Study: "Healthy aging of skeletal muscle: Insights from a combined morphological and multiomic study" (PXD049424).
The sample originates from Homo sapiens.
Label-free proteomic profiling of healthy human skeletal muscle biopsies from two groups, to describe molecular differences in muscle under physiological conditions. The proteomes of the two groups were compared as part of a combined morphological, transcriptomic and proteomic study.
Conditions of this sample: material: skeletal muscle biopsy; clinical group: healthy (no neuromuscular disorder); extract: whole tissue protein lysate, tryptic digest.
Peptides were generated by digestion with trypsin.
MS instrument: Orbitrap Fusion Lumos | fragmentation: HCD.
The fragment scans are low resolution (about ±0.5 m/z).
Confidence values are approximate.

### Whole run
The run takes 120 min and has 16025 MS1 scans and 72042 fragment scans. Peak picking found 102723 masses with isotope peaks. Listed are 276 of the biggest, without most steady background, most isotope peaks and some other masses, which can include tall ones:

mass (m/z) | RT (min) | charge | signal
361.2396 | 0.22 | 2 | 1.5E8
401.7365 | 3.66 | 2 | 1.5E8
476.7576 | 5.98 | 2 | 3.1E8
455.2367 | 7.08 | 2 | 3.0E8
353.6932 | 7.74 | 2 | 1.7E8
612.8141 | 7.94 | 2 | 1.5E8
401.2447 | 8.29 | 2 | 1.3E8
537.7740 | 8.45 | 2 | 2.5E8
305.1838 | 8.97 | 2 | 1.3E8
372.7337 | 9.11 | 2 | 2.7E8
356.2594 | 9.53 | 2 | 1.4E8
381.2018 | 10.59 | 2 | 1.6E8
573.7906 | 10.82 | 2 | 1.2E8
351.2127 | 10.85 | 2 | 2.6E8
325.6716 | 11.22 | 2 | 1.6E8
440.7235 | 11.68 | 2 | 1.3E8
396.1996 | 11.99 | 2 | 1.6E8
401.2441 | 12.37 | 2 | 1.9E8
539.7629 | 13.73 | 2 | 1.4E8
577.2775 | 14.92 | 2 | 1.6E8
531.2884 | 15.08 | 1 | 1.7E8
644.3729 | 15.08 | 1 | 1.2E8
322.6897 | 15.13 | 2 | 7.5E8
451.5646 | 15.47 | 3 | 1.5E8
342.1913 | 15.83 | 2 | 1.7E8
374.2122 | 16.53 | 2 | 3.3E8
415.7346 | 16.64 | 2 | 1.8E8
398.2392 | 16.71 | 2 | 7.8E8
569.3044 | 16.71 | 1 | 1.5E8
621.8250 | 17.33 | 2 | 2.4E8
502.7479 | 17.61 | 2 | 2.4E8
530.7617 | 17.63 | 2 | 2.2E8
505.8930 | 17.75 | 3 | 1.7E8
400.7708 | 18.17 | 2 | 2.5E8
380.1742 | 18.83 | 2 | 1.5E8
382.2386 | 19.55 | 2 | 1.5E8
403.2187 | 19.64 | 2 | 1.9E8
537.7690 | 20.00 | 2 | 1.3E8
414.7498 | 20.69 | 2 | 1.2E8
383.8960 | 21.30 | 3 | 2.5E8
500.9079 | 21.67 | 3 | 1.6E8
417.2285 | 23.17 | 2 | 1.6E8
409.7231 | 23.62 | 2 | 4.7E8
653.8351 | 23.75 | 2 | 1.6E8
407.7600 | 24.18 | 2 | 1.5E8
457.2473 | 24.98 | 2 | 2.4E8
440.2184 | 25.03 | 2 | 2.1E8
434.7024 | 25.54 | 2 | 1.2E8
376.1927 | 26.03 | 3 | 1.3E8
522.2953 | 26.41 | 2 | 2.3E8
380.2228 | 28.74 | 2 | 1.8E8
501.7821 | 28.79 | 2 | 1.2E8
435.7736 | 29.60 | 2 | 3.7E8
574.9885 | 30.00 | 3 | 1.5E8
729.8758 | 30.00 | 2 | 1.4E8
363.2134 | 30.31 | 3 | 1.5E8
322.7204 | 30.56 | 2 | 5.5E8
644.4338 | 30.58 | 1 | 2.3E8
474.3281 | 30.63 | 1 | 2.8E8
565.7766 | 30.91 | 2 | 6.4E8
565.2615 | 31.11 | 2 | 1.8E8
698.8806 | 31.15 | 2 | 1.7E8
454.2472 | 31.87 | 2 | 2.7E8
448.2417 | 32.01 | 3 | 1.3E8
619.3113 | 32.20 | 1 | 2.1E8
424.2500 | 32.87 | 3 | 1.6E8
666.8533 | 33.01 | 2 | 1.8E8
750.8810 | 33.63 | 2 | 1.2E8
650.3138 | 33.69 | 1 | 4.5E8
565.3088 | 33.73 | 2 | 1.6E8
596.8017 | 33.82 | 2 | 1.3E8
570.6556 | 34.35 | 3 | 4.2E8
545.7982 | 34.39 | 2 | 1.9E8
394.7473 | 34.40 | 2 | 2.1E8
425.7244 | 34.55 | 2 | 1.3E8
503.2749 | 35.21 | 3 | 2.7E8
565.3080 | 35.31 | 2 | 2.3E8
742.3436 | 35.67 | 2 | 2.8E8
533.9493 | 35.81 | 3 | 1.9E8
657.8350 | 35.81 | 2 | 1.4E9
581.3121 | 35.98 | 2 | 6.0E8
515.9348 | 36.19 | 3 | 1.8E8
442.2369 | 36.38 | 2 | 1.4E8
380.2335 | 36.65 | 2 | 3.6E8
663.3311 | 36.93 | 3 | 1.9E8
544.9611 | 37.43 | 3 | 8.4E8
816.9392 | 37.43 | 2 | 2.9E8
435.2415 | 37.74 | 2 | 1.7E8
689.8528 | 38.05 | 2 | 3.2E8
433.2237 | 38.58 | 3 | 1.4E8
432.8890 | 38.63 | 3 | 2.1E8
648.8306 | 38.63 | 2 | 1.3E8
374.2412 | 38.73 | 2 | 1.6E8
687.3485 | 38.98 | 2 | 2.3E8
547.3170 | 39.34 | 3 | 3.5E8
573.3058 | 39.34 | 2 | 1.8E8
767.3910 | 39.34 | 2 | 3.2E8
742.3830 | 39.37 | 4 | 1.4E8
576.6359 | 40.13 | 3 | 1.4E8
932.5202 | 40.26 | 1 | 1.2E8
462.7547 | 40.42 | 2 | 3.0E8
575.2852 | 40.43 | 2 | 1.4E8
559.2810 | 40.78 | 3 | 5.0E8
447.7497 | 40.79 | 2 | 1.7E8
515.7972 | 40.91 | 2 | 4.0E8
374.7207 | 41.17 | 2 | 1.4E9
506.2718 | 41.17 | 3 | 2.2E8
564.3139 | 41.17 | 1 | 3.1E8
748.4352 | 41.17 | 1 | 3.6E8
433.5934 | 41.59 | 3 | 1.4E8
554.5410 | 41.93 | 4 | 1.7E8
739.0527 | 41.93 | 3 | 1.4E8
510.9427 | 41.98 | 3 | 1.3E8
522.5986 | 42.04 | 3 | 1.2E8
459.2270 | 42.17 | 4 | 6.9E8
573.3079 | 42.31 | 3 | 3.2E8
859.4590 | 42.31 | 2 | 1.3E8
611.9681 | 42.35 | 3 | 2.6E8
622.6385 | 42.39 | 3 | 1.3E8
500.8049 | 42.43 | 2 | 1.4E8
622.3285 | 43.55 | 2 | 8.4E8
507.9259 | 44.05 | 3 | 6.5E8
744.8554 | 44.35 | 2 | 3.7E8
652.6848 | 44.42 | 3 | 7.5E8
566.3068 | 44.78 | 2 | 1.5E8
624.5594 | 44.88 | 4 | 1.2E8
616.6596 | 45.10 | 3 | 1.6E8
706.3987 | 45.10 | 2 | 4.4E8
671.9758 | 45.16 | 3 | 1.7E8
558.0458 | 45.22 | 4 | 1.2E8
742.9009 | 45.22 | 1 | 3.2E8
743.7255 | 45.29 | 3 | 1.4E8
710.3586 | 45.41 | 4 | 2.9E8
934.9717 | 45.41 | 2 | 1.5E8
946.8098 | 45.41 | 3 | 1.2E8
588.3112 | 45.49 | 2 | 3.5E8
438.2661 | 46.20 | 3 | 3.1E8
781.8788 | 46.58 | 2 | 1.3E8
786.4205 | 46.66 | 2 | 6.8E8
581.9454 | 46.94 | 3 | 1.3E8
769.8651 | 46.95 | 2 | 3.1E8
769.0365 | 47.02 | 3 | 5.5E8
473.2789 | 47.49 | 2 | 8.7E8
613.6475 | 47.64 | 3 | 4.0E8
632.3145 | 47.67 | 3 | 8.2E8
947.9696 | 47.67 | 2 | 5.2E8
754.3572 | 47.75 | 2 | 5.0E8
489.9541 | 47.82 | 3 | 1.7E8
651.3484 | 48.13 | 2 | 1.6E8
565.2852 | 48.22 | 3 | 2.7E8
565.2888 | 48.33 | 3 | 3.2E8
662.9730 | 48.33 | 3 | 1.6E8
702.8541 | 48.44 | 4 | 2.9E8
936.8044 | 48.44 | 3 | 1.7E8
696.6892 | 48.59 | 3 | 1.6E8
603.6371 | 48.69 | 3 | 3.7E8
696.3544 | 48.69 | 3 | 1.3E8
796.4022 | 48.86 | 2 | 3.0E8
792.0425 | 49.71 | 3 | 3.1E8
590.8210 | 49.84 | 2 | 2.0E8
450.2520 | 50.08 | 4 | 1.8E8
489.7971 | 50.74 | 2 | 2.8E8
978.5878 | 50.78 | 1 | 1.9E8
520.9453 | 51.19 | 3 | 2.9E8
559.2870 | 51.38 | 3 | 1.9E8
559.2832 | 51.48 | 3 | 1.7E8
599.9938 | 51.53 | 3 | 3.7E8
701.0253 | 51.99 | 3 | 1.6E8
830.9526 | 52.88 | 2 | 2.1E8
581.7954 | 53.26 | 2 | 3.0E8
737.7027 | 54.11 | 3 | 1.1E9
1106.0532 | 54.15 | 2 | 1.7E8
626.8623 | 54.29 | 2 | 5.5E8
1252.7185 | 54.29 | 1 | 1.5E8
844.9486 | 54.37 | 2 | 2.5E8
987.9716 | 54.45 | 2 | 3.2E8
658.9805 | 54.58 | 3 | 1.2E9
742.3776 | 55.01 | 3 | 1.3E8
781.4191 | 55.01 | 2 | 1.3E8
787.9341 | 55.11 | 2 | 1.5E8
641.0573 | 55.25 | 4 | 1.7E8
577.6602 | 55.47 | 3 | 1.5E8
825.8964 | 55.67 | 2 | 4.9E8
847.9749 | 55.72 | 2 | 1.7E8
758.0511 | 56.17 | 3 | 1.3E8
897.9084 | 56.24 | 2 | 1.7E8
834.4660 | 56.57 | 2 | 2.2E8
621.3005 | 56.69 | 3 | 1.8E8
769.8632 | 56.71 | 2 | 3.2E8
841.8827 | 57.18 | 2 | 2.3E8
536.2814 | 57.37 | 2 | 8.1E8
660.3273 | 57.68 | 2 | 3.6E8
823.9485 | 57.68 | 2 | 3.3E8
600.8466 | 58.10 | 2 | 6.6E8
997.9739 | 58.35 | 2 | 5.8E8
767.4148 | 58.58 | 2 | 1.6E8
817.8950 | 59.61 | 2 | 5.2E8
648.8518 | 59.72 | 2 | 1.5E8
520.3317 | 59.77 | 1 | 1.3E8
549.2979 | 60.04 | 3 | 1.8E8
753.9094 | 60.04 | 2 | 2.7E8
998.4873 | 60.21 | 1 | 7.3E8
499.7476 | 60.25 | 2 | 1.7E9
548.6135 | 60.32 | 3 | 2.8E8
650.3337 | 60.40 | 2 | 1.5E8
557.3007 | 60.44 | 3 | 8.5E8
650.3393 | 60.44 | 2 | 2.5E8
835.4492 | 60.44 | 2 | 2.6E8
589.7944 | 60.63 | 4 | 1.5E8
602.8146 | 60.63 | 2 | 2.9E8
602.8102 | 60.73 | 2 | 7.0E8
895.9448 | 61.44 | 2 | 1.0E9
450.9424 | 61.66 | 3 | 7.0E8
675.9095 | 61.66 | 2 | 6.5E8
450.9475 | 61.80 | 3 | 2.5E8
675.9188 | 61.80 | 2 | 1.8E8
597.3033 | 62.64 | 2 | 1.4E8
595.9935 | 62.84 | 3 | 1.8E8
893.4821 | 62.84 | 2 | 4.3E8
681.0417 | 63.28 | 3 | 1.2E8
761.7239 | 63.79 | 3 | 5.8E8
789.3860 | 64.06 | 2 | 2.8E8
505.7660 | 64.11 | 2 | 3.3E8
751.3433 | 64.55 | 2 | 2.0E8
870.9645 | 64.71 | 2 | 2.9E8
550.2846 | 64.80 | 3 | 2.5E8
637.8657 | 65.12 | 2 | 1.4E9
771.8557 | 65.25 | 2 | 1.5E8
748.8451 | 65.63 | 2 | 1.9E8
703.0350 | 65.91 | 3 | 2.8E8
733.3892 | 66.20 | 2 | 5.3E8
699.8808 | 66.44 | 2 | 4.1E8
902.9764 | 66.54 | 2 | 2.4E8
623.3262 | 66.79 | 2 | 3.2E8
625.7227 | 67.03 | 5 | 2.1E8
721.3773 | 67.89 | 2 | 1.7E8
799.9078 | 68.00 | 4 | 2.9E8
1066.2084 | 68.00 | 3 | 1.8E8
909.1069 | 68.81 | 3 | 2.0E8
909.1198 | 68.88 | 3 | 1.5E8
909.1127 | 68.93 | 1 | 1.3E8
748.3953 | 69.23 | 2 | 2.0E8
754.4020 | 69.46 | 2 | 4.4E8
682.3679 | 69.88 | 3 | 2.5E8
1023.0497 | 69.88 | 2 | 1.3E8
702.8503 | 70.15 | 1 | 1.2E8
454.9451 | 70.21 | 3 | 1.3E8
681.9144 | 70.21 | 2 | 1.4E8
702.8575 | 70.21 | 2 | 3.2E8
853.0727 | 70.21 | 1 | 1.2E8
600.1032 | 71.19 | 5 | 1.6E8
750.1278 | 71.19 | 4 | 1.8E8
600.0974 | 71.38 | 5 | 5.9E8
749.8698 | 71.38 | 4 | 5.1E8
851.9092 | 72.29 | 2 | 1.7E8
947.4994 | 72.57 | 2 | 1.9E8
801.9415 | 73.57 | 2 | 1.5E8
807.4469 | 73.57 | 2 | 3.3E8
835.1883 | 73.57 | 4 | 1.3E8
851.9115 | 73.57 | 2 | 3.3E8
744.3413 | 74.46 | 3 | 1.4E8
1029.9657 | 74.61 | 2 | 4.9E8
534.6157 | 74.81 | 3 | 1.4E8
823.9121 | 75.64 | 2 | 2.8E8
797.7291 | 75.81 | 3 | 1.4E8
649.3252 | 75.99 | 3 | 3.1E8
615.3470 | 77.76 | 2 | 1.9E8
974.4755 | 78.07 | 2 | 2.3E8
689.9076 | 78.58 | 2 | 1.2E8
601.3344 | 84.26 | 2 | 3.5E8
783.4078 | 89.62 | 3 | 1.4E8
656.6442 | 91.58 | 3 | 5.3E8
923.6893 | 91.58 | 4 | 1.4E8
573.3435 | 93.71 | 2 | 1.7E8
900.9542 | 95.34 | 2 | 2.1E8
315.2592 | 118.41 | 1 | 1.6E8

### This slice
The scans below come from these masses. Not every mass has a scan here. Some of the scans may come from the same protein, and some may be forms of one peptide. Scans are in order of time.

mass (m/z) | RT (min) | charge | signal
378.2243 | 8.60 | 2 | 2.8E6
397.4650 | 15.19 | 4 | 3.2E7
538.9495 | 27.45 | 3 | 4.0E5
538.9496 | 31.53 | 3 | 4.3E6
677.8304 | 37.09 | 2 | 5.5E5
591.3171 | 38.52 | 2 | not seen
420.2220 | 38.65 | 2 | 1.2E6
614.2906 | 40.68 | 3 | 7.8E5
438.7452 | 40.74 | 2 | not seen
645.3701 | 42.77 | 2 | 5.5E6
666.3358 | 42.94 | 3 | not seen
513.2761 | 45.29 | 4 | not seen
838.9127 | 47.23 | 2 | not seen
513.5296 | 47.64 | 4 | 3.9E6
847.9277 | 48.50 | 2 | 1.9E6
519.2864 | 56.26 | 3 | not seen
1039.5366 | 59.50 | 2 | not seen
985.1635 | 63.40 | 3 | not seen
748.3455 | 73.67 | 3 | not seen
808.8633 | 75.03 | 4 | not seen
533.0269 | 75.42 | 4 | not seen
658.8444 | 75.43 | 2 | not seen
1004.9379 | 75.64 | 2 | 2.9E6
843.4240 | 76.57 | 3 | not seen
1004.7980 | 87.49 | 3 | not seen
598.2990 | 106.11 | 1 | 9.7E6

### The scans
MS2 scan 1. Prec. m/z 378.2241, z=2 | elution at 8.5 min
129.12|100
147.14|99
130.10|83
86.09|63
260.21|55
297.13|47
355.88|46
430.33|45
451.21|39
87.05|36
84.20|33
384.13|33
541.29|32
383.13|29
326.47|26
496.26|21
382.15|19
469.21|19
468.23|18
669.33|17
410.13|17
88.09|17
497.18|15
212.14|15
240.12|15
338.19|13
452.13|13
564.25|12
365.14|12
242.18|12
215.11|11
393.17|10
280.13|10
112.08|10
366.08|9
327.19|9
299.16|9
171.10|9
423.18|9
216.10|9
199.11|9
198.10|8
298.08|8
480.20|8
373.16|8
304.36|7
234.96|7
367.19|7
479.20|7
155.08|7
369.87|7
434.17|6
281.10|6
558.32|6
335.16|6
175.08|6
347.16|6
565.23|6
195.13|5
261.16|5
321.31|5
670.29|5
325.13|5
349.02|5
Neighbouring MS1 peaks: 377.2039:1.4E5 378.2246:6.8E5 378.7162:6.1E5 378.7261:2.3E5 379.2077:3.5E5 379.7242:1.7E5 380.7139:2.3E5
Proposed peptide: NT(-18.01)QGILK
Match confidence: 90%
Protein: Myosin-2 (MYH2, Q9UKX2) (or a close relative)
Peak annotations: 147.14 y1; 260.21 y2; 373.16 y3; 430.33 y4; 558.32 y5; 321.31 y6++; 198.10 b2; 383.13 b4; 496.26 b5; 129.12 y1-H2O; 242.18 y2-H2O; 365.14 b4-H2O; 479.20 b5-NH3; 468.23 a5; 86.09 immonium L/I

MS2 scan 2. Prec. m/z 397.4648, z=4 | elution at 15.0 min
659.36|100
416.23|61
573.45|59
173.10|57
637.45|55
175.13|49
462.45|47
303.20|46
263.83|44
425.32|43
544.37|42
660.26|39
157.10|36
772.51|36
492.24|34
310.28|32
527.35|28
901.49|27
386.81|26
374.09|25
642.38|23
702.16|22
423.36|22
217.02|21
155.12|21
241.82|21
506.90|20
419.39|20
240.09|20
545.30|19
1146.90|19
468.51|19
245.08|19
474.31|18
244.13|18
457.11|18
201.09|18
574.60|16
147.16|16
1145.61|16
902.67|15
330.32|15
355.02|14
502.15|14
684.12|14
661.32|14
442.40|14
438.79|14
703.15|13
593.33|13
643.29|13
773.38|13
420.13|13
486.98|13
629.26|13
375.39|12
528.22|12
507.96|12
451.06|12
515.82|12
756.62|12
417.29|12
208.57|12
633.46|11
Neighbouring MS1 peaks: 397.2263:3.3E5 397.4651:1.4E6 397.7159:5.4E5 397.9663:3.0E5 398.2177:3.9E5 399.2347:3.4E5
Proposed peptide: IAEKDEEIDQLKR
Match confidence: 50%
Alternatives: IAEKDEELDQLKR 50%
The sequence fits with Ile and with Leu.
Protein: Myosin-2 (MYH2, Q9UKX2) (or a close relative)
Peak annotations under the best match: 175.13 y1; 303.20 y2; 416.23 y3; 544.37 y4; 659.36 y5; 330.32 y5++; 772.51 y6; 386.81 y6++; 901.49 y7; 515.82 y8++; 1145.61 y9; 573.45 y9++; 637.45 y10++; 702.16 y11++; 468.51 y11+++; 492.24 y12+++; 527.35 y4-NH3; 642.38 y5-NH3; 506.90 y8-H2O++; 157.10 a2 or y1-H2O; 425.32 y10+++ or b4-NH3; 442.40 y7-H2O++ or b4; 417.29 y3 13C; 528.22 y4-NH3 13C; 545.30 y4 13C; 660.26 y5 13C; 773.38 y6 13C; 902.67 y7 13C

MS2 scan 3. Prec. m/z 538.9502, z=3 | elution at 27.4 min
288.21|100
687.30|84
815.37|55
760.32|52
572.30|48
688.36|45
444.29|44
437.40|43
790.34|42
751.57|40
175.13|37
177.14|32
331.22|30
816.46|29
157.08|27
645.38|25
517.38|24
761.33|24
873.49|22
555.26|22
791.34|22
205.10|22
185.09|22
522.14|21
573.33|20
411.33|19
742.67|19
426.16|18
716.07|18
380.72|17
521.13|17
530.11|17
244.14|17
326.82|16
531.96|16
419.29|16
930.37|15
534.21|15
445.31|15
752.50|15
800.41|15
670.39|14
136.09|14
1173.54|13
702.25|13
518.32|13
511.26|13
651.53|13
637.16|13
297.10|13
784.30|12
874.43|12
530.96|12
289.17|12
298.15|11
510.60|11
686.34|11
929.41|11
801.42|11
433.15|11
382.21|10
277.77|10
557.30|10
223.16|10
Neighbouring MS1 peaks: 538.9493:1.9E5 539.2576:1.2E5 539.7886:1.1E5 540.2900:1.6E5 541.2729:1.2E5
Proposed peptide: IAEKDEEIDQLK(+27.99)R
Match confidence: 45%
Alternatives: IAEKDEELDQLK(+27.99)R 45%
The sequence fits with Ile and with Leu.
Protein: Myosin-2 (MYH2, Q9UKX2) (or a close relative)
Peak annotations under the best match: 175.13 y1; 331.22 y2; 444.29 y3; 572.30 y4; 687.30 y5; 800.41 y6; 929.41 y7; 530.11 y8++; 1173.54 y9; 651.53 y10++; 716.07 y11++; 751.57 y12++; 185.09 b2; 557.30 b5; 686.34 b6; 815.37 b7; 522.14 b9++; 670.39 y5-NH3; 157.08 a2 or y1-H2O; 445.31 y3 13C; 573.33 y4 13C; 688.36 y5 13C; 816.46 b7 13C

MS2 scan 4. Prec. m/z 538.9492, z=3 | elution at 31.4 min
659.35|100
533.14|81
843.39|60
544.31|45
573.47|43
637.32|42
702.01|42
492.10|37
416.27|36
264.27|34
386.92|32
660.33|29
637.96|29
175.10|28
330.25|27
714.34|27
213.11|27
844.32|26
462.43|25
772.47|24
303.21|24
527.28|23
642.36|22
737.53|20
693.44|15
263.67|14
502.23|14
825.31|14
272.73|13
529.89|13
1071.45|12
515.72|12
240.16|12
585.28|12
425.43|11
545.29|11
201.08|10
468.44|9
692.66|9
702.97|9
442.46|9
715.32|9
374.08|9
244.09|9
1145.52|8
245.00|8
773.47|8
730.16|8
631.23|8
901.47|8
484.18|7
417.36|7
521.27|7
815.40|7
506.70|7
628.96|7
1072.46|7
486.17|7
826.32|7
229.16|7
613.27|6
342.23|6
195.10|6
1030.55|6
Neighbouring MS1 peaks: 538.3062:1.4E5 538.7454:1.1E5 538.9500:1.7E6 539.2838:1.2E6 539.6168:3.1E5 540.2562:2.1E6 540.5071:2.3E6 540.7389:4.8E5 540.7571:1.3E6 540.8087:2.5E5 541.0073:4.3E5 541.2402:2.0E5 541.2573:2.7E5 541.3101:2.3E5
Proposed peptide: (+27.99)-IAEKDEEIDQLKR
Match confidence: 45%
Alternatives: (+27.99)-IAEKDEELDQLKR 45%
The sequence fits with Ile and with Leu.
Protein: Myosin-2 (MYH2, Q9UKX2) (or a close relative)
Peak annotations under the best match: 175.10 y1; 303.21 y2; 416.27 y3; 544.31 y4; 272.73 y4++; 659.35 y5; 330.25 y5++; 772.47 y6; 386.92 y6++; 901.47 y7; 1030.55 y8; 515.72 y8++; 1145.52 y9; 573.47 y9++; 637.32 y10++; 425.43 y10+++; 702.01 y11++; 468.44 y11+++; 737.53 y12++; 492.10 y12+++; 213.11 b2; 342.23 b3; 585.28 b5; 714.34 b6; 843.39 b7; 1071.45 b9; 642.36 y5-NH3; 506.70 y8-H2O++; 195.10 b2-H2O; 825.31 b7-H2O; 527.28 y4-NH3 or b9-H2O++; 533.14 p-H2O+++; 417.36 y3 13C; 545.29 y4 13C; 660.33 y5 13C; 715.32 b6 13C; 773.47 y6 13C; 844.32 b7 13C; 1072.46 b9 13C

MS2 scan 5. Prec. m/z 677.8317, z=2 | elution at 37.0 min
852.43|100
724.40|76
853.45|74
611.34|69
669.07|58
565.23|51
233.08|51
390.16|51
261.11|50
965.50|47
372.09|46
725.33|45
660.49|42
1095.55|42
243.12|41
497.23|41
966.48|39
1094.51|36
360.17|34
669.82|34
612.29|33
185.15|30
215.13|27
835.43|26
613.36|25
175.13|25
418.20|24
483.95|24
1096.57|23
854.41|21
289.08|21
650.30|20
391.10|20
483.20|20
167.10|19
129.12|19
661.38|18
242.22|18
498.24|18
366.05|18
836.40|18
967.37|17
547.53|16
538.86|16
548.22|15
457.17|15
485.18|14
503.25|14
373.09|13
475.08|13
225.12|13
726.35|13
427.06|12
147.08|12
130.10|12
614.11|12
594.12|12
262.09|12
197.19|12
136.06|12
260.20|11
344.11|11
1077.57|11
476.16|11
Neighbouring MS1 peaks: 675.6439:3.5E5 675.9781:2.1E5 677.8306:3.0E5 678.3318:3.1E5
Proposed peptide: EMEIQLNHANR
Match confidence: 99%
Protein: Myosin-2 (MYH2, Q9UKX2) (or a close relative)
Peak annotations: 175.13 y1; 289.08 y2; 360.17 y3; 497.23 y4; 611.34 y5; 724.40 y6; 852.43 y7; 965.50 y8; 483.20 y8++; 1094.51 y9; 261.11 b2; 390.16 b3; 503.25 b4; 835.43 y7-NH3; 1077.57 y9-NH3; 243.12 b2-H2O; 372.09 b3-H2O; 233.08 a2; 669.07 p-H2O++; 669.82 p-NH3++; 373.09 b3-H2O 13C; 498.24 y4 13C; 612.29 y5 13C; 725.33 y6 13C; 836.40 y7-NH3 13C

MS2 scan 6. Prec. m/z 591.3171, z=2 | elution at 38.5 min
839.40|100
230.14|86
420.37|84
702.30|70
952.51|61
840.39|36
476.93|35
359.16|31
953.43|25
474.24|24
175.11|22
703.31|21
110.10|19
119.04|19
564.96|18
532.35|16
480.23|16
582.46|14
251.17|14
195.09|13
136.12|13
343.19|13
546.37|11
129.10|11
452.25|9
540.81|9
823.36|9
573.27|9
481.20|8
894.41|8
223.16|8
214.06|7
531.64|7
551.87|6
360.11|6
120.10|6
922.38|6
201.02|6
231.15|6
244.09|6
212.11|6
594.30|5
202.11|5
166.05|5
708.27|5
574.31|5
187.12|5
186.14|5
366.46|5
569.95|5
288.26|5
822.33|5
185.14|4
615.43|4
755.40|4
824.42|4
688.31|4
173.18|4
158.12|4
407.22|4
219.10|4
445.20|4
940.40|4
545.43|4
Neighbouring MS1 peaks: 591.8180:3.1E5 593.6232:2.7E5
Proposed peptide: TQIHLDDALR
Match confidence: 35%
Alternatives: TQLHLDDALR 30%; TQLHLDDAIR 30%
The sequence fits with Ile and with Leu.
Protein: Myosin-2 (MYH2, Q9UKX2) (or a close relative)
Peak annotations under the best match: 175.11 y1; 288.26 y2; 359.16 y3; 474.24 y4; 702.30 y6; 839.40 y7; 420.37 y7++; 952.51 y8; 476.93 y8++; 540.81 y9++; 230.14 b2; 343.19 b3; 480.23 b4; 708.27 b6; 823.36 b7; 894.41 b8; 158.12 y1-NH3; 822.33 y7-NH3; 212.11 b2-H2O; 452.25 a4; 582.46 p-H2O++; 110.10 immonium H; 360.11 y3 13C; 703.31 y6 13C; 824.42 b7 13C; 840.39 y7 13C; 953.43 y8 13C

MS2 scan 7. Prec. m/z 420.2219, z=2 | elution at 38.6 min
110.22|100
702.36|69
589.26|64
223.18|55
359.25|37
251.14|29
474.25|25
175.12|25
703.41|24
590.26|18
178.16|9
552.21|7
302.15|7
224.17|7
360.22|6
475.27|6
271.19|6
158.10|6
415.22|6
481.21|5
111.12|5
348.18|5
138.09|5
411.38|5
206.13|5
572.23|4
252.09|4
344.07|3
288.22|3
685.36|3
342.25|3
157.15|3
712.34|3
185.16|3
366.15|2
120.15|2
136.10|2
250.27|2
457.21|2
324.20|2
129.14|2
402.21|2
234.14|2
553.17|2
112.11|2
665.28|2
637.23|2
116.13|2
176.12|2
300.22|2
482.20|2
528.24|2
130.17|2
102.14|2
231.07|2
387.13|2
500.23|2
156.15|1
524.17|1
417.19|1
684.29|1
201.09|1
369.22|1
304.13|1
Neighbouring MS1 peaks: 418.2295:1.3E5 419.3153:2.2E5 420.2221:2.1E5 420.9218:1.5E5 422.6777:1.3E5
Proposed peptide: HLDDALR
Match confidence: 50%
Alternatives: HLDDAIR 50%
The sequence fits with Ile and with Leu.
Protein: Myosin-2 (MYH2, Q9UKX2) (or a close relative)
Peak annotations under the best match: 175.12 y1; 288.22 y2; 359.25 y3; 474.25 y4; 589.26 y5; 702.36 y6; 251.14 b2; 366.15 b3; 481.21 b4; 552.21 b5; 157.15 y1-H2O; 158.10 y1-NH3; 271.19 y2-NH3; 342.25 y3-NH3; 457.21 y4-NH3; 572.23 y5-NH3; 685.36 y6-NH3; 348.18 b3-H2O; 223.18 a2; 360.22 y3 13C; 475.27 y4 13C; 482.20 b4 13C; 553.17 b5 13C; 590.26 y5 13C; 703.41 y6 13C

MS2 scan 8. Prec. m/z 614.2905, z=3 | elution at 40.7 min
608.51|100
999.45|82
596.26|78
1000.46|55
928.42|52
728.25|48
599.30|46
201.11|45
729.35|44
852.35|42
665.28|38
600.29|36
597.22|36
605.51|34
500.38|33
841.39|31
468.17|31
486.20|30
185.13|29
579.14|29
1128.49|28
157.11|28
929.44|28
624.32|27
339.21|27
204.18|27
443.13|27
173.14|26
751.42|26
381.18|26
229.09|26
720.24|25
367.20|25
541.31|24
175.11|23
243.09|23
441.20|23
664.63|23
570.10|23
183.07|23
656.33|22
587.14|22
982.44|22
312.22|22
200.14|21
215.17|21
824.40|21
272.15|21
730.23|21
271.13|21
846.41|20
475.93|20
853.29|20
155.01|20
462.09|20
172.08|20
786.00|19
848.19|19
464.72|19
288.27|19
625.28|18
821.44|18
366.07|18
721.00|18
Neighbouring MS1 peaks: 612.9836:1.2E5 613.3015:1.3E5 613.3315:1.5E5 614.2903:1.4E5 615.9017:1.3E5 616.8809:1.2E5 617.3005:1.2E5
Proposed peptide: QAALEEAEASLEHEEGK
Match confidence: 99%
Protein: Myosin-2 (MYH2, Q9UKX2) (or a close relative)
Peak annotations: 204.18 y2; 462.09 y4; 599.30 y5; 728.25 y6; 841.39 y7; 928.42 y8; 464.72 y8++; 999.45 y9; 500.38 y9++; 1128.49 y10; 665.28 y12++; 786.00 y14++; 821.44 y15++; 200.14 b2; 271.13 b3; 183.07 b2-NH3; 367.20 b4-NH3; 624.32 b6-H2O; 172.08 a2; 243.09 a3; 824.40 y7-NH3 or b8-H2O; 982.44 b10-H2O or y9-NH3; 608.51 p-H2O+++; 929.44 y8 13C

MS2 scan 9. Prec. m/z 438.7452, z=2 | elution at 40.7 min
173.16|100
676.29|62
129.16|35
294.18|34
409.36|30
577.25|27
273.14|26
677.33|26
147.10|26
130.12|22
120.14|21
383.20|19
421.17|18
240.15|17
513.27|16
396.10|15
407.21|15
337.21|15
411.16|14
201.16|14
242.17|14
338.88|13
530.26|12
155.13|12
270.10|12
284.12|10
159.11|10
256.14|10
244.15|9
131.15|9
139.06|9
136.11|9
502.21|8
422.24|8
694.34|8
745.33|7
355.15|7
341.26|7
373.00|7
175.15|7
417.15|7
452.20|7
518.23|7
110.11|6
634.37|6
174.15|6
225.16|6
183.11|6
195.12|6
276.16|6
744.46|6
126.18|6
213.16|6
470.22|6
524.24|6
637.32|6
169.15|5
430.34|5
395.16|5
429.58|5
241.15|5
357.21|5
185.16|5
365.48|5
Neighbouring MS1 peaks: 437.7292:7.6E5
Proposed peptide: S(-18.01)LGTELFK
Match confidence: 45%
Alternatives: SLGTE(-18.01)LFK 5%
The doubt is over which residue is modified.
Protein: Myosin-2 (MYH2, Q9UKX2), if the peptide is right
Peak annotations under the best match: 147.10 y1; 294.18 y2; 407.21 y3; 637.32 y5; 694.34 y6; 183.11 b2; 240.15 b3; 341.26 b4; 470.22 b5; 129.16 y1-H2O; 276.16 y2-H2O; 518.23 y4-H2O; 452.20 b5-H2O; 155.13 a2; 120.14 immonium F

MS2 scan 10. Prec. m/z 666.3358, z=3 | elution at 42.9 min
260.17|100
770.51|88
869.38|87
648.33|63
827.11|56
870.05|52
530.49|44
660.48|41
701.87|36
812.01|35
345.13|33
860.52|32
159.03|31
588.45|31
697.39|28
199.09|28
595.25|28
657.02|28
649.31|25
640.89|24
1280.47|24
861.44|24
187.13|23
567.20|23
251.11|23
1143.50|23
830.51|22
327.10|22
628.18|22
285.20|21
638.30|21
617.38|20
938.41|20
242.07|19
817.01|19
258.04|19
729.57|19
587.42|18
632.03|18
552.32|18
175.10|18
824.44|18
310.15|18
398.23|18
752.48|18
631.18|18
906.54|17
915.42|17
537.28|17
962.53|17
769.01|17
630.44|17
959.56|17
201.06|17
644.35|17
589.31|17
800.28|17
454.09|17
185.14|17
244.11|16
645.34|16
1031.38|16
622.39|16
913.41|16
Proposed peptide: DTQIHLDDALRSQEDLK
Match confidence: 50%
Alternatives: DTQLHLDDALRSQEDLK 50%
The sequence fits with Ile and with Leu.
Protein: Myosin-2 (MYH2, Q9UKX2) (or a close relative)
Peak annotations under the best match: 260.17 y2; 530.49 y9++; 701.87 y12++; 770.51 y13++; 827.11 y14++; 628.18 y16+++; 345.13 b3; 595.25 b5; 938.41 b8; 812.01 b14++; 869.38 b15++; 242.07 y2-H2O; 199.09 b2-H2O; 327.10 b3-H2O; 860.52 b15-H2O++; 660.48 p-H2O+++

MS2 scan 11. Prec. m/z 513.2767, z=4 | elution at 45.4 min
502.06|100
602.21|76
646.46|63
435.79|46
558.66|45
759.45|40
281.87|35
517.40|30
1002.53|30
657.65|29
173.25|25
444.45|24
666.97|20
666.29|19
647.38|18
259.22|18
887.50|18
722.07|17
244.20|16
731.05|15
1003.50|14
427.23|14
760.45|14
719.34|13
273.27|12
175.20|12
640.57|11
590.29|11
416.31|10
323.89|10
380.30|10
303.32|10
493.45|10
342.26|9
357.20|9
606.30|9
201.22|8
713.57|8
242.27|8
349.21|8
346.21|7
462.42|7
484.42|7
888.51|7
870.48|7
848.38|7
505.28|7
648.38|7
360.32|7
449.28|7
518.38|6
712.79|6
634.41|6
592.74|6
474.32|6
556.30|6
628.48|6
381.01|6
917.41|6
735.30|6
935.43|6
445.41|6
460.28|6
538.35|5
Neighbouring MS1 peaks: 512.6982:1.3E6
Proposed peptide: IKNAYEESLDQLETLKR
Match confidence: 99%
Protein: Myosin-2 (MYH2, Q9UKX2) (or a close relative)
Peak annotations: 175.20 y1; 303.32 y2; 416.31 y3; 517.40 y4; 259.22 y4++; 323.89 y5++; 759.45 y6; 380.30 y6++; 887.50 y7; 444.45 y7++; 1002.53 y8; 502.06 y8++; 558.66 y9++; 602.21 y10++; 666.29 y11++; 731.05 y12++; 242.27 b2; 427.23 b4; 590.29 b5; 719.34 b6; 360.32 b6++; 848.38 b7; 935.43 b8; 870.48 y7-NH3; 722.07 y12-H2O++; 917.41 b8-H2O; 646.46 y5 or b11++; 518.38 y4 13C; 760.45 y6 13C; 888.51 y7 13C; 1003.50 y8 13C

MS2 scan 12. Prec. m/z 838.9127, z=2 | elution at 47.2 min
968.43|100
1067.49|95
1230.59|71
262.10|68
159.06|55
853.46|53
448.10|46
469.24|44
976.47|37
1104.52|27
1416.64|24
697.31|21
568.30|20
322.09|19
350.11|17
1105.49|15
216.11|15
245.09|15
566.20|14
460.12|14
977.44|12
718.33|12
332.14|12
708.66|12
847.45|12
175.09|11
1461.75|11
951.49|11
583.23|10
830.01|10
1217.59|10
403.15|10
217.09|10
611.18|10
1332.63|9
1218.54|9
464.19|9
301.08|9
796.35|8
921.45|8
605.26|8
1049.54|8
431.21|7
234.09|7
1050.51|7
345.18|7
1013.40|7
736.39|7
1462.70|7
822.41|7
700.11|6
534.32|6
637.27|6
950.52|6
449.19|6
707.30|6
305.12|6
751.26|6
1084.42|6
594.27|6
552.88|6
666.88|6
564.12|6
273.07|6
Proposed peptide: SQEDLKEQ(+0.98)LAMVER
Match confidence: 90%
Protein: Myosin-2 (MYH2, Q9UKX2) (or a close relative)
Peak annotations: 175.09 y1; 403.15 y3; 534.32 y4; 605.26 y5; 718.33 y6; 847.45 y7; 976.47 y8; 1104.52 y9; 552.88 y9++; 1217.59 y10; 1332.63 y11; 666.88 y11++; 1461.75 y12; 216.11 b2; 345.18 b3; 460.12 b4; 830.01 p-H2O++; 977.44 y8 13C; 1105.49 y9 13C; 1218.54 y10 13C; 1462.70 y12 13C

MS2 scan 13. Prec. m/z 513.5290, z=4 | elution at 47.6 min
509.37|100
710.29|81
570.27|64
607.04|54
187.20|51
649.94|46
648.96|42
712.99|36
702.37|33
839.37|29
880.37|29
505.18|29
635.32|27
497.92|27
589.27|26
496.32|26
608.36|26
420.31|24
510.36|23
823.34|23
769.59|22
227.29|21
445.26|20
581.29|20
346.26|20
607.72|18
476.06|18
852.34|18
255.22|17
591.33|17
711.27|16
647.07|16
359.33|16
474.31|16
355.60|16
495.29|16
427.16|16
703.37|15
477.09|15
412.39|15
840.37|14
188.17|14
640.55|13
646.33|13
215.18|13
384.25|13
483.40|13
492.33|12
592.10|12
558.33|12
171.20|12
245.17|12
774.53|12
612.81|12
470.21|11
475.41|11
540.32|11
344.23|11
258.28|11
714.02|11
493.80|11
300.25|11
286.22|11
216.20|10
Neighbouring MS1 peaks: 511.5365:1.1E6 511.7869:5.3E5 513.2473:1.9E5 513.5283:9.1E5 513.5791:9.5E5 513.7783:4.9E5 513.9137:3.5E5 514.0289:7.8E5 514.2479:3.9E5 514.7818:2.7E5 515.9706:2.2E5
Proposed peptide: NTQGILKDTQIHLDDALR
Match confidence: 50%
Alternatives: NTQGILKDTQLHLDDAIR 50%
The sequence fits with Ile and with Leu.
Protein: Myosin-2 (MYH2, Q9UKX2) (or a close relative)
Peak annotations under the best match: 359.33 y3; 474.31 y4; 589.27 y5; 702.37 y6; 839.37 y7; 591.33 y10++; 648.96 y11++; 712.99 y12++; 769.59 y13++; 570.27 y15+++; 344.23 b3; 607.04 b11++; 496.32 b5-H2O; 509.37 p-H2O++++; 703.37 y6 13C; 840.37 y7 13C

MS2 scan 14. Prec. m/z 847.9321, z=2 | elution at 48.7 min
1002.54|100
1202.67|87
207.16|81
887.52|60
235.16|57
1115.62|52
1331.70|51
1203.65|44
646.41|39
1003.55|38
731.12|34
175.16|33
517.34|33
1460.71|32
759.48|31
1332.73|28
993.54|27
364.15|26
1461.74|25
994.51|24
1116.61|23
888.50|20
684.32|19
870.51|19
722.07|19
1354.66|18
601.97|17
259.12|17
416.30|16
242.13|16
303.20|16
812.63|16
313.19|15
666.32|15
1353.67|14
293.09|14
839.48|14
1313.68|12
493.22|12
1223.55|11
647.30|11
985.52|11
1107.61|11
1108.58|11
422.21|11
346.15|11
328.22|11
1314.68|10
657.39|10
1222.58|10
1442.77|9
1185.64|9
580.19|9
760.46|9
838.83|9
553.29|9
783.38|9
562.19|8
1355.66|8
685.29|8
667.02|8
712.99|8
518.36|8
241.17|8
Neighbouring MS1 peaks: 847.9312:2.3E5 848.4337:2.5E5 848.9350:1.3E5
Compared with scan 11, this peptide measures about 355.23 Da lighter. Shared peaks include that scan's y3, y4, y6, y7, y8, y10++, y11++ and y12++. Shifted by that mass: that scan's b5 to 235.16 (b2 here), b6 to 364.15 (b3 here), b7 to 493.22 (b4 here), b8 to 580.19 (b5 here).
Proposed peptide: AYEESLDQLETLKR
Match confidence: 99%
Protein: Myosin-2 (MYH2, Q9UKX2) (or a close relative)
Peak annotations: 175.16 y1; 303.20 y2; 416.30 y3; 517.34 y4; 646.41 y5; 759.48 y6; 887.52 y7; 1002.54 y8; 1115.62 y9; 1202.67 y10; 601.97 y10++; 1331.70 y11; 666.32 y11++; 1460.71 y12; 731.12 y12++; 812.63 y13++; 235.16 b2; 364.15 b3; 493.22 b4; 580.19 b5; 870.51 y7-NH3; 985.52 y8-NH3; 1185.64 y10-NH3; 1313.68 y11-H2O; 657.39 y11-H2O++; 1442.77 y12-H2O; 722.07 y12-H2O++; 346.15 b3-H2O; 562.19 b5-H2O; 207.16 a2; 838.83 p-H2O++; 518.36 y4 13C; 647.30 y5 13C; 760.46 y6 13C; 888.50 y7 13C; 1003.55 y8 13C; 1116.61 y9 13C; 1203.65 y10 13C; 1332.73 y11 13C; 1461.74 y12 13C

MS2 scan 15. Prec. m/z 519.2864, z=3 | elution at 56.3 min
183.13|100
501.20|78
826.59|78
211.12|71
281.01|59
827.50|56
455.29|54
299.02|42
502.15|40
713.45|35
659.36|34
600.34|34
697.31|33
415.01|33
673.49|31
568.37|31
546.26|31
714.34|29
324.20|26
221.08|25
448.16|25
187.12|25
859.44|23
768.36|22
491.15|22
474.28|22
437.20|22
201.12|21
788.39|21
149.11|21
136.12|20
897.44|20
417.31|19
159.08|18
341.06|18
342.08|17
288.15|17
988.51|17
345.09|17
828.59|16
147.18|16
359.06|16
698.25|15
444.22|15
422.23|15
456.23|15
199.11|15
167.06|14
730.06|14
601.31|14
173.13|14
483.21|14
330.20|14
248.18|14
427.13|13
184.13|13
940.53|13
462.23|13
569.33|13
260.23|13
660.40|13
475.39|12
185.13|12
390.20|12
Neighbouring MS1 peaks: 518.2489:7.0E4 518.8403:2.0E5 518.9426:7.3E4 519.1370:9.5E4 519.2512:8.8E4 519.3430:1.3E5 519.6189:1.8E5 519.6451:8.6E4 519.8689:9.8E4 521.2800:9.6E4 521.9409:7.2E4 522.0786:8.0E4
Proposed peptide: RANLLQ(+0.98)AEIEELR
Match confidence: 98%
Protein: Myosin-2 (MYH2, Q9UKX2) (or a close relative)
Peak annotations: 288.15 y2; 417.31 y3; 546.26 y4; 659.36 y5; 330.20 y5++; 788.39 y6; 859.44 y7; 988.51 y8; 455.29 b4; 568.37 b5; 697.31 b6; 768.36 b7; 897.44 b8; 211.12 b2-NH3; 324.20 b3-H2O; 456.23 b4 13C; 569.33 b5 13C; 660.40 y5 13C; 698.25 b6 13C

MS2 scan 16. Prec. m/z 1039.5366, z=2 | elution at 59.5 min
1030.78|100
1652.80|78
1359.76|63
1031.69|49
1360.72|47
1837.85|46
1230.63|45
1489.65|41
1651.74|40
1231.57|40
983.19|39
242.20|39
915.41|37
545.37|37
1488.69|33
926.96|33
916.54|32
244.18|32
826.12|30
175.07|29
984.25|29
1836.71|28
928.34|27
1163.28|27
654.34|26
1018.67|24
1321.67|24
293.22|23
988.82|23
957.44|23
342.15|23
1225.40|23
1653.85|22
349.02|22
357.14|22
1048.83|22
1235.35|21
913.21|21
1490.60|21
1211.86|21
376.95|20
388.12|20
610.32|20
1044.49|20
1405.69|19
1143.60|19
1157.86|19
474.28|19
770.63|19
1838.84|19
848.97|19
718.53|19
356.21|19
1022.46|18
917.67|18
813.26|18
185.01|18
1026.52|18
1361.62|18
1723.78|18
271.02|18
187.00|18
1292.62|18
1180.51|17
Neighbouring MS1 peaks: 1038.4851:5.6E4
Compared with scan 11, this peptide measures about 27.98 Da heavier. Recurring here: scan 11's b2 and y1. Moved by the same mass: that scan's y4 to 545.37, y7 to 915.41.
Proposed peptide: IKNAYEESLDQLETLK(+27.99)R
Match confidence: 70%
Alternatives: IKNAYEESLDQLET(+27.99)LKR 20%
The doubt is over which residue is modified.
Protein: Myosin-2 (MYH2, Q9UKX2) (or a close relative)
Peak annotations under the best match: 175.07 y1; 545.37 y4; 915.41 y7; 1143.60 y9; 1230.63 y10; 1359.76 y11; 1488.69 y12; 1651.74 y13; 1836.71 y15; 983.19 y16++; 242.20 b2; 356.21 b3; 1163.28 b10; 1030.78 p-H2O++; 1231.57 y10 13C; 1360.72 y11 13C

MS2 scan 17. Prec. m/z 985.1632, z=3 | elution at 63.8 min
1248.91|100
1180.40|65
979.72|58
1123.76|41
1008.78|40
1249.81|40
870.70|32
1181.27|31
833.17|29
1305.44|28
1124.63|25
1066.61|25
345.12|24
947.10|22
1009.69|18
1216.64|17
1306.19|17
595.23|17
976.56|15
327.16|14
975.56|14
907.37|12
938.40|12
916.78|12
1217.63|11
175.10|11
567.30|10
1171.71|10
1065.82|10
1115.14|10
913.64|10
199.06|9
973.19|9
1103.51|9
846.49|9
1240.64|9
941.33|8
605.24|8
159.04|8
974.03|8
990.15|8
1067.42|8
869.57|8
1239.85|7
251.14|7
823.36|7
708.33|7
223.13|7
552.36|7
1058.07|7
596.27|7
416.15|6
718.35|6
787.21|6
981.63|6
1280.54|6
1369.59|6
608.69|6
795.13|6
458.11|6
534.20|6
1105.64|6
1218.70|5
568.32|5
Proposed peptide: DTQIHLDDALRSQEDLKEQLAMVER
Match confidence: 50%
Alternatives: DTQLHLDDALRSQEDLKEQLAMVER 50%
The sequence fits with Ile and with Leu.
Protein: Myosin-2 (MYH2, Q9UKX2) (or a close relative)
Peak annotations under the best match: 175.10 y1; 534.20 y4; 605.24 y5; 718.35 y6; 846.49 y7; 975.56 y8; 1103.51 y9; 552.36 y9++; 1216.64 y10; 795.13 y13++; 973.19 y16++; 1008.78 y17++; 1123.76 y19++; 1180.40 y20++; 787.21 y20+++; 1248.91 y21++; 1305.44 y22++; 870.70 y22+++; 947.10 y24+++; 345.12 b3; 458.11 b4; 595.23 b5; 708.33 b6; 823.36 b7; 938.40 b8; 869.57 b15++; 990.15 b17++; 199.06 b2-H2O; 327.16 b3-H2O; 1105.64 b10-NH3; 567.30 a5; 916.78 y15++ or b16-H2O++; 596.27 b5 13C; 1217.63 y10 13C

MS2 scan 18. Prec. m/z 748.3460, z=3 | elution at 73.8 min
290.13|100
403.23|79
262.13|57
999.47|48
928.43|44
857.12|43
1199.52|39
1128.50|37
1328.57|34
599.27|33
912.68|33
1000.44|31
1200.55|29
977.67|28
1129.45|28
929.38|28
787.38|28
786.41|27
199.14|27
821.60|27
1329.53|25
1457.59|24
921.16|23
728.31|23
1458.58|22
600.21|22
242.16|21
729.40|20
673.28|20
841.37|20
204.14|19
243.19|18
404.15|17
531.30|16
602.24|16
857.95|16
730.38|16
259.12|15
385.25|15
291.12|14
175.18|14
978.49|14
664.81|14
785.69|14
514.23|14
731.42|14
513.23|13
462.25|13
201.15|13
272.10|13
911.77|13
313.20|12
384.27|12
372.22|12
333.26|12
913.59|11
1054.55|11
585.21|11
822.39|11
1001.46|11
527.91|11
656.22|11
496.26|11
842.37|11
Proposed peptide: C(+57.02)ELQAALEEAEASLEHEEGK
Match confidence: 50%
Alternatives: C(+57.02)EIQAALEEAEASLEHEEGK 50%
The sequence fits with Ile and with Leu.
Protein: Myosin-2 (MYH2, Q9UKX2) (or a close relative)
Peak annotations under the best match: 204.14 y2; 333.26 y3; 462.25 y4; 599.27 y5; 728.31 y6; 841.37 y7; 928.43 y8; 999.47 y9; 1128.50 y10; 1199.52 y11; 1328.57 y12; 664.81 y12++; 1457.59 y13; 821.60 y15++; 857.12 y16++; 921.16 y17++; 977.67 y18++; 290.13 b2; 403.23 b3; 531.30 b4; 602.24 b5; 673.28 b6; 786.41 b7; 272.10 b2-H2O; 513.23 b4-H2O; 514.23 b4-NH3; 585.21 b5-NH3; 656.22 b6-NH3; 262.13 a2; 404.15 b3 13C; 842.37 y7 13C; 929.38 y8 13C; 1000.44 y9 13C; 1129.45 y10 13C; 1200.55 y11 13C; 1329.53 y12 13C; 1458.58 y13 13C

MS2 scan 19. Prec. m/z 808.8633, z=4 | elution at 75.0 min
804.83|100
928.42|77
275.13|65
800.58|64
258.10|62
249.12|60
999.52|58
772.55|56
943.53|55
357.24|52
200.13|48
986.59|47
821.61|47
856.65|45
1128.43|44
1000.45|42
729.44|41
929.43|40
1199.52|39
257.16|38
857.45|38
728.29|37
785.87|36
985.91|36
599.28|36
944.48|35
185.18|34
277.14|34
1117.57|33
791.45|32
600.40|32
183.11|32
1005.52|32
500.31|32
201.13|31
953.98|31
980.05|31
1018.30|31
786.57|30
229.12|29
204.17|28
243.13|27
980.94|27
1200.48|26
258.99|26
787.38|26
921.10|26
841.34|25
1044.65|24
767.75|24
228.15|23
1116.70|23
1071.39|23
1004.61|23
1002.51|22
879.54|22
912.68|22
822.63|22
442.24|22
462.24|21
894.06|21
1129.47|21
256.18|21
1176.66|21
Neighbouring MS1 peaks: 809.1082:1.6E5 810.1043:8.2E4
Proposed peptide: QVEQEKC(+305.07)ELQAALEEAEASLEHEEGK
Match confidence: 40%
Alternatives: QVEQEKC(+305.07)EIQAALEEAEASLEHEEGK 40%
The sequence fits with Ile and with Leu.
Protein: Myosin-2 (MYH2, Q9UKX2) (or a close relative)
Peak annotations under the best match: 204.17 y2; 462.24 y4; 599.28 y5; 728.29 y6; 841.34 y7; 928.42 y8; 999.52 y9; 1128.43 y10; 1199.52 y11; 729.44 y13++; 785.87 y14++; 821.61 y15++; 921.10 y17++; 1002.51 y24+++; 228.15 b2; 357.24 b3; 243.13 b4++; 1117.57 b17++; 879.54 b13-H2O++; 200.13 a2; 929.43 y8 13C; 1000.45 y9 13C; 1129.47 y10 13C; 1200.48 y11 13C

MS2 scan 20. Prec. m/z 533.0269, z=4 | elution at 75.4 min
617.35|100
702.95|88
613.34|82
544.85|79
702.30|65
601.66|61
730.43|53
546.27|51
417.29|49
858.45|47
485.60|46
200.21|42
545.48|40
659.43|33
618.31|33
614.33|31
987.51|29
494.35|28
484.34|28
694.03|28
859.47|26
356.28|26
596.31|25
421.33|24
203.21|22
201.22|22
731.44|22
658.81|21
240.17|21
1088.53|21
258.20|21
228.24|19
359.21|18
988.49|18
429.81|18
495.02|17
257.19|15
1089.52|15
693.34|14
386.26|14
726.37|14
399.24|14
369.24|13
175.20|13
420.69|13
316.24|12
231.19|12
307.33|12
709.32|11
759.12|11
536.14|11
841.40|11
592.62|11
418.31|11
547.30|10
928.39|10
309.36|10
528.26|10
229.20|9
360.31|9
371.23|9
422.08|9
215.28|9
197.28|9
Proposed peptide: NLQQEISDLTEQIAEGGKR
Match confidence: 99%
Protein: Myosin-2 (MYH2, Q9UKX2) (or a close relative)
Peak annotations: 175.20 y1; 417.29 y4; 546.27 y5; 617.35 y6; 309.36 y6++; 730.43 y7; 858.45 y8; 429.81 y8++; 987.51 y9; 494.35 y9++; 1088.53 y10; 544.85 y10++; 601.66 y11++; 658.81 y12++; 702.30 y13++; 759.12 y14++; 228.24 b2; 356.28 b3; 484.34 b4; 613.34 b5; 726.37 b6; 928.39 b8; 399.24 y4-H2O; 528.26 y5-H2O; 596.31 b5-NH3; 709.32 b6-NH3; 200.21 a2; 418.31 y4 13C; 547.30 y5 13C; 614.33 b5 13C; 618.31 y6 13C; 731.44 y7 13C; 859.47 y8 13C; 988.49 y9 13C; 1089.52 y10 13C

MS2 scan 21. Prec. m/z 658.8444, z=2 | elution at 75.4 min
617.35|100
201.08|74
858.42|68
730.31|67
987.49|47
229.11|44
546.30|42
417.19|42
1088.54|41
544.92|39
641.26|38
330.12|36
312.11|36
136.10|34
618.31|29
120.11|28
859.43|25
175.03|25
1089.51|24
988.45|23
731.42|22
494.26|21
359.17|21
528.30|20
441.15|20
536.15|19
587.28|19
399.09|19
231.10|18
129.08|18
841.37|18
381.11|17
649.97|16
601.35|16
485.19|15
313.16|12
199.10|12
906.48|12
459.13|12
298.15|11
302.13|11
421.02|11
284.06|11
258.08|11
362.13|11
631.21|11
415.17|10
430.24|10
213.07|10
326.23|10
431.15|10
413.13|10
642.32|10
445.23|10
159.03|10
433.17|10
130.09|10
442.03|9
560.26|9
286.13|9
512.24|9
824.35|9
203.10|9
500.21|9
Compared with scan 20, the neutral mass is about 812.40 Da lighter. Shared peaks include scan 20's y6, y7, y8, y9, y9++, y10, y10++ and y11++.
Proposed peptide: DLTEQIAEGGKR
Match confidence: 99%
Protein: Myosin-2 (MYH2, Q9UKX2) (or a close relative)
Peak annotations: 175.03 y1; 417.19 y4; 546.30 y5; 617.35 y6; 730.31 y7; 858.42 y8; 987.49 y9; 494.26 y9++; 1088.54 y10; 544.92 y10++; 601.35 y11++; 229.11 b2; 330.12 b3; 459.13 b4; 587.28 b5; 286.13 y2-NH3; 528.30 y5-H2O; 841.37 y8-NH3; 312.11 b3-H2O; 441.15 b4-H2O; 201.08 a2; 302.13 a3; 649.97 p-H2O++; 618.31 y6 13C; 731.42 y7 13C; 859.43 y8 13C; 988.45 y9 13C; 1089.51 y10 13C

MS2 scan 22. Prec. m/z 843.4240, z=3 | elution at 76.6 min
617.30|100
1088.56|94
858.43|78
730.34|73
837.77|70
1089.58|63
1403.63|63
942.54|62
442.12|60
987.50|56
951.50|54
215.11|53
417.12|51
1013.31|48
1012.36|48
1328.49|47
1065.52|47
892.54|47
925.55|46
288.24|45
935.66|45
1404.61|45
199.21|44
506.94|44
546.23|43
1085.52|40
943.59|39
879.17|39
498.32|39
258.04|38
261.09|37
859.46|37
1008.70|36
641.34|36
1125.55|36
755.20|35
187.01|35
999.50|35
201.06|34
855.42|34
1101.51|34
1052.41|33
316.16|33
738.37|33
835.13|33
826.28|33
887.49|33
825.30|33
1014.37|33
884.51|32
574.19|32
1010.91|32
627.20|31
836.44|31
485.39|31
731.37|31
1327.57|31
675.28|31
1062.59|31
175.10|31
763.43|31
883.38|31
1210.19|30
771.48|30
Against scan 20, the neutral mass is about 399.17 Da heavier. Recurring here: that scan's y1, y4, y5, y6, y7, y8, y9 and y10. Shifted by that mass: that scan's b2 to 627.20 (b5 here), b3 to 755.20 (b6 here), b4 to 883.38 (b7 here), b5 to 1012.36 (b8 here), b6 to 1125.55 (b9 here).
Proposed peptide: (+27.99)-ENKNLQQEISDLTEQIAEGGKR
Match confidence: 80%
Protein: Myosin-2 (MYH2, Q9UKX2) (or a close relative), if the peptide is right
Peak annotations: 175.10 y1; 417.12 y4; 546.23 y5; 617.30 y6; 730.34 y7; 858.43 y8; 987.50 y9; 1088.56 y10; 1403.63 y13; 887.49 y16++; 951.50 y17++; 1065.52 y19++; 627.20 b5; 755.20 b6; 883.38 b7; 442.12 b7++; 1012.36 b8; 1125.55 b9; 1327.57 b11; 771.48 b13++; 731.37 y7 13C; 859.46 y8 13C; 1089.58 y10 13C; 1404.61 y13 13C

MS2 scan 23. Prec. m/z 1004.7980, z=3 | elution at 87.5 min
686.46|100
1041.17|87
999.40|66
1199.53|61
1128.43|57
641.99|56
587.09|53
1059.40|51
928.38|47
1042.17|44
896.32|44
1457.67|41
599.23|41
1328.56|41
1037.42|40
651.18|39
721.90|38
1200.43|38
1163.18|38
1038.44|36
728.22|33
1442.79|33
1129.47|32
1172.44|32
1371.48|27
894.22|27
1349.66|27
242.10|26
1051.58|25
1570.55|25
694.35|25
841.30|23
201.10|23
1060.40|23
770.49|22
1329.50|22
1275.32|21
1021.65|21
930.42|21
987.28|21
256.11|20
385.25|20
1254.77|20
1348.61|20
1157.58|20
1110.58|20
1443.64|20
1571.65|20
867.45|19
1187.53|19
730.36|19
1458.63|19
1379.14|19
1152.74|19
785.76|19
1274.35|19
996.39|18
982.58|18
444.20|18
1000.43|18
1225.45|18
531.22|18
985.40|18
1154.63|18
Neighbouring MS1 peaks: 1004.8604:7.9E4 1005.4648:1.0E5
Proposed peptide: (+27.99)-QVEQEKC(+57.02)ELQAALEEAEASLEHEEGK
Match confidence: 45%
Alternatives: (+27.99)-QVEQEKC(+57.02)EIQAALEEAEASLEHEEGK 45%
The sequence fits with Ile and with Leu.
Protein: Myosin-2 (MYH2, Q9UKX2) (or a close relative)
Peak annotations under the best match: 599.23 y5; 728.22 y6; 841.30 y7; 928.38 y8; 999.40 y9; 1128.43 y10; 1199.53 y11; 1328.56 y12; 1457.67 y13; 1570.55 y14; 785.76 y14++; 1379.14 y24++; 256.11 b2; 385.25 b3; 930.42 b7; 1059.40 b8; 1172.44 b9; 1371.48 b11; 686.46 b11++; 721.90 b12++; 894.22 b23+++; 444.20 y4-H2O; 1000.43 y9 13C; 1060.40 b8 13C; 1129.47 y10 13C; 1200.43 y11 13C; 1329.50 y12 13C; 1458.63 y13 13C; 1571.65 y14 13C

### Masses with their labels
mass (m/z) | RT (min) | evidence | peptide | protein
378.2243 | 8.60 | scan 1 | NT(-18.01)QGILK | MYH2 (or a close relative)
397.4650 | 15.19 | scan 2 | IAEKDEEIDQLKR (I or L uncertain) | MYH2 (or a close relative)
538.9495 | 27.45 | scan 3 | IAEKDEEIDQLK(+27.99)R (I or L uncertain) | MYH2 (or a close relative)
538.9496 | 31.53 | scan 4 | (+27.99)-IAEKDEEIDQLKR (I or L uncertain) | MYH2 (or a close relative)
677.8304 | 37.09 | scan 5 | EMEIQLNHANR | MYH2 (or a close relative)
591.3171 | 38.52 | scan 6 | TQIHLDDALR (I or L uncertain) | MYH2 (or a close relative)
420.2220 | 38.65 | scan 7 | HLDDALR (I or L uncertain) | MYH2 (or a close relative)
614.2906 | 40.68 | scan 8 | QAALEEAEASLEHEEGK | MYH2 (or a close relative)
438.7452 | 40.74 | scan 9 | S(-18.01)LGTELFK (only a guess) | MYH2, if the peptide is right
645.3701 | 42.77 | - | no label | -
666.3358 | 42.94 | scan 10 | DTQIHLDDALRSQEDLK (I or L uncertain) | MYH2 (or a close relative)
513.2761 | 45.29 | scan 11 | IKNAYEESLDQLETLKR | MYH2 (or a close relative)
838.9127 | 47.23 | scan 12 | SQEDLKEQ(+0.98)LAMVER | MYH2 (or a close relative)
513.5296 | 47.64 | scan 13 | NTQGILKDTQIHLDDALR (I or L uncertain) | MYH2 (or a close relative)
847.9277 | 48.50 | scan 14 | AYEESLDQLETLKR | MYH2 (or a close relative)
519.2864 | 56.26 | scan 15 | RANLLQ(+0.98)AEIEELR | MYH2 (or a close relative)
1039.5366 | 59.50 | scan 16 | IKNAYEESLDQLETLK(+27.99)R (site uncertain) | MYH2 (or a close relative)
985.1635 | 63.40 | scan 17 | DTQIHLDDALRSQEDLKEQLAMVER (I or L uncertain) | MYH2 (or a close relative)
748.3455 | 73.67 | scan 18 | C(+57.02)ELQAALEEAEASLEHEEGK (I or L uncertain) | MYH2 (or a close relative)
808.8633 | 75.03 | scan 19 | QVEQEKC(+305.07)ELQAALEEAEASLEHEEGK (I or L uncertain) | MYH2 (or a close relative)
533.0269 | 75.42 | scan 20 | NLQQEISDLTEQIAEGGKR | MYH2 (or a close relative)
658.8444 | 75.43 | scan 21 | DLTEQIAEGGKR | MYH2 (or a close relative)
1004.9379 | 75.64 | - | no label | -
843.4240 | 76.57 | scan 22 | (+27.99)-ENKNLQQEISDLTEQIAEGGKR (uncertain) | MYH2 (or a close relative), if the peptide is right
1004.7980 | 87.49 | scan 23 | (+27.99)-QVEQEKC(+57.02)ELQAALEEAEASLEHEEGK (I or L uncertain) | MYH2 (or a close relative)
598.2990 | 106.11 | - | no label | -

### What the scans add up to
- Scans 1, 2, 3, 4, 5, 6, 7, 8, 10, 11, 12, 13, 14, 15, 16, 17, 18, 19, 20, 21 and 23: 17 peptides of Myosin-2 (MYH2, Q9UKX2). These scans cover residues 1490-1506, 1510-1528, 1538-1563, 1582-1594, 1630-1640 and 1651-1695 of its 1941 residues. Each could also come from a close relative. Scans 9 and 22 may belong here too.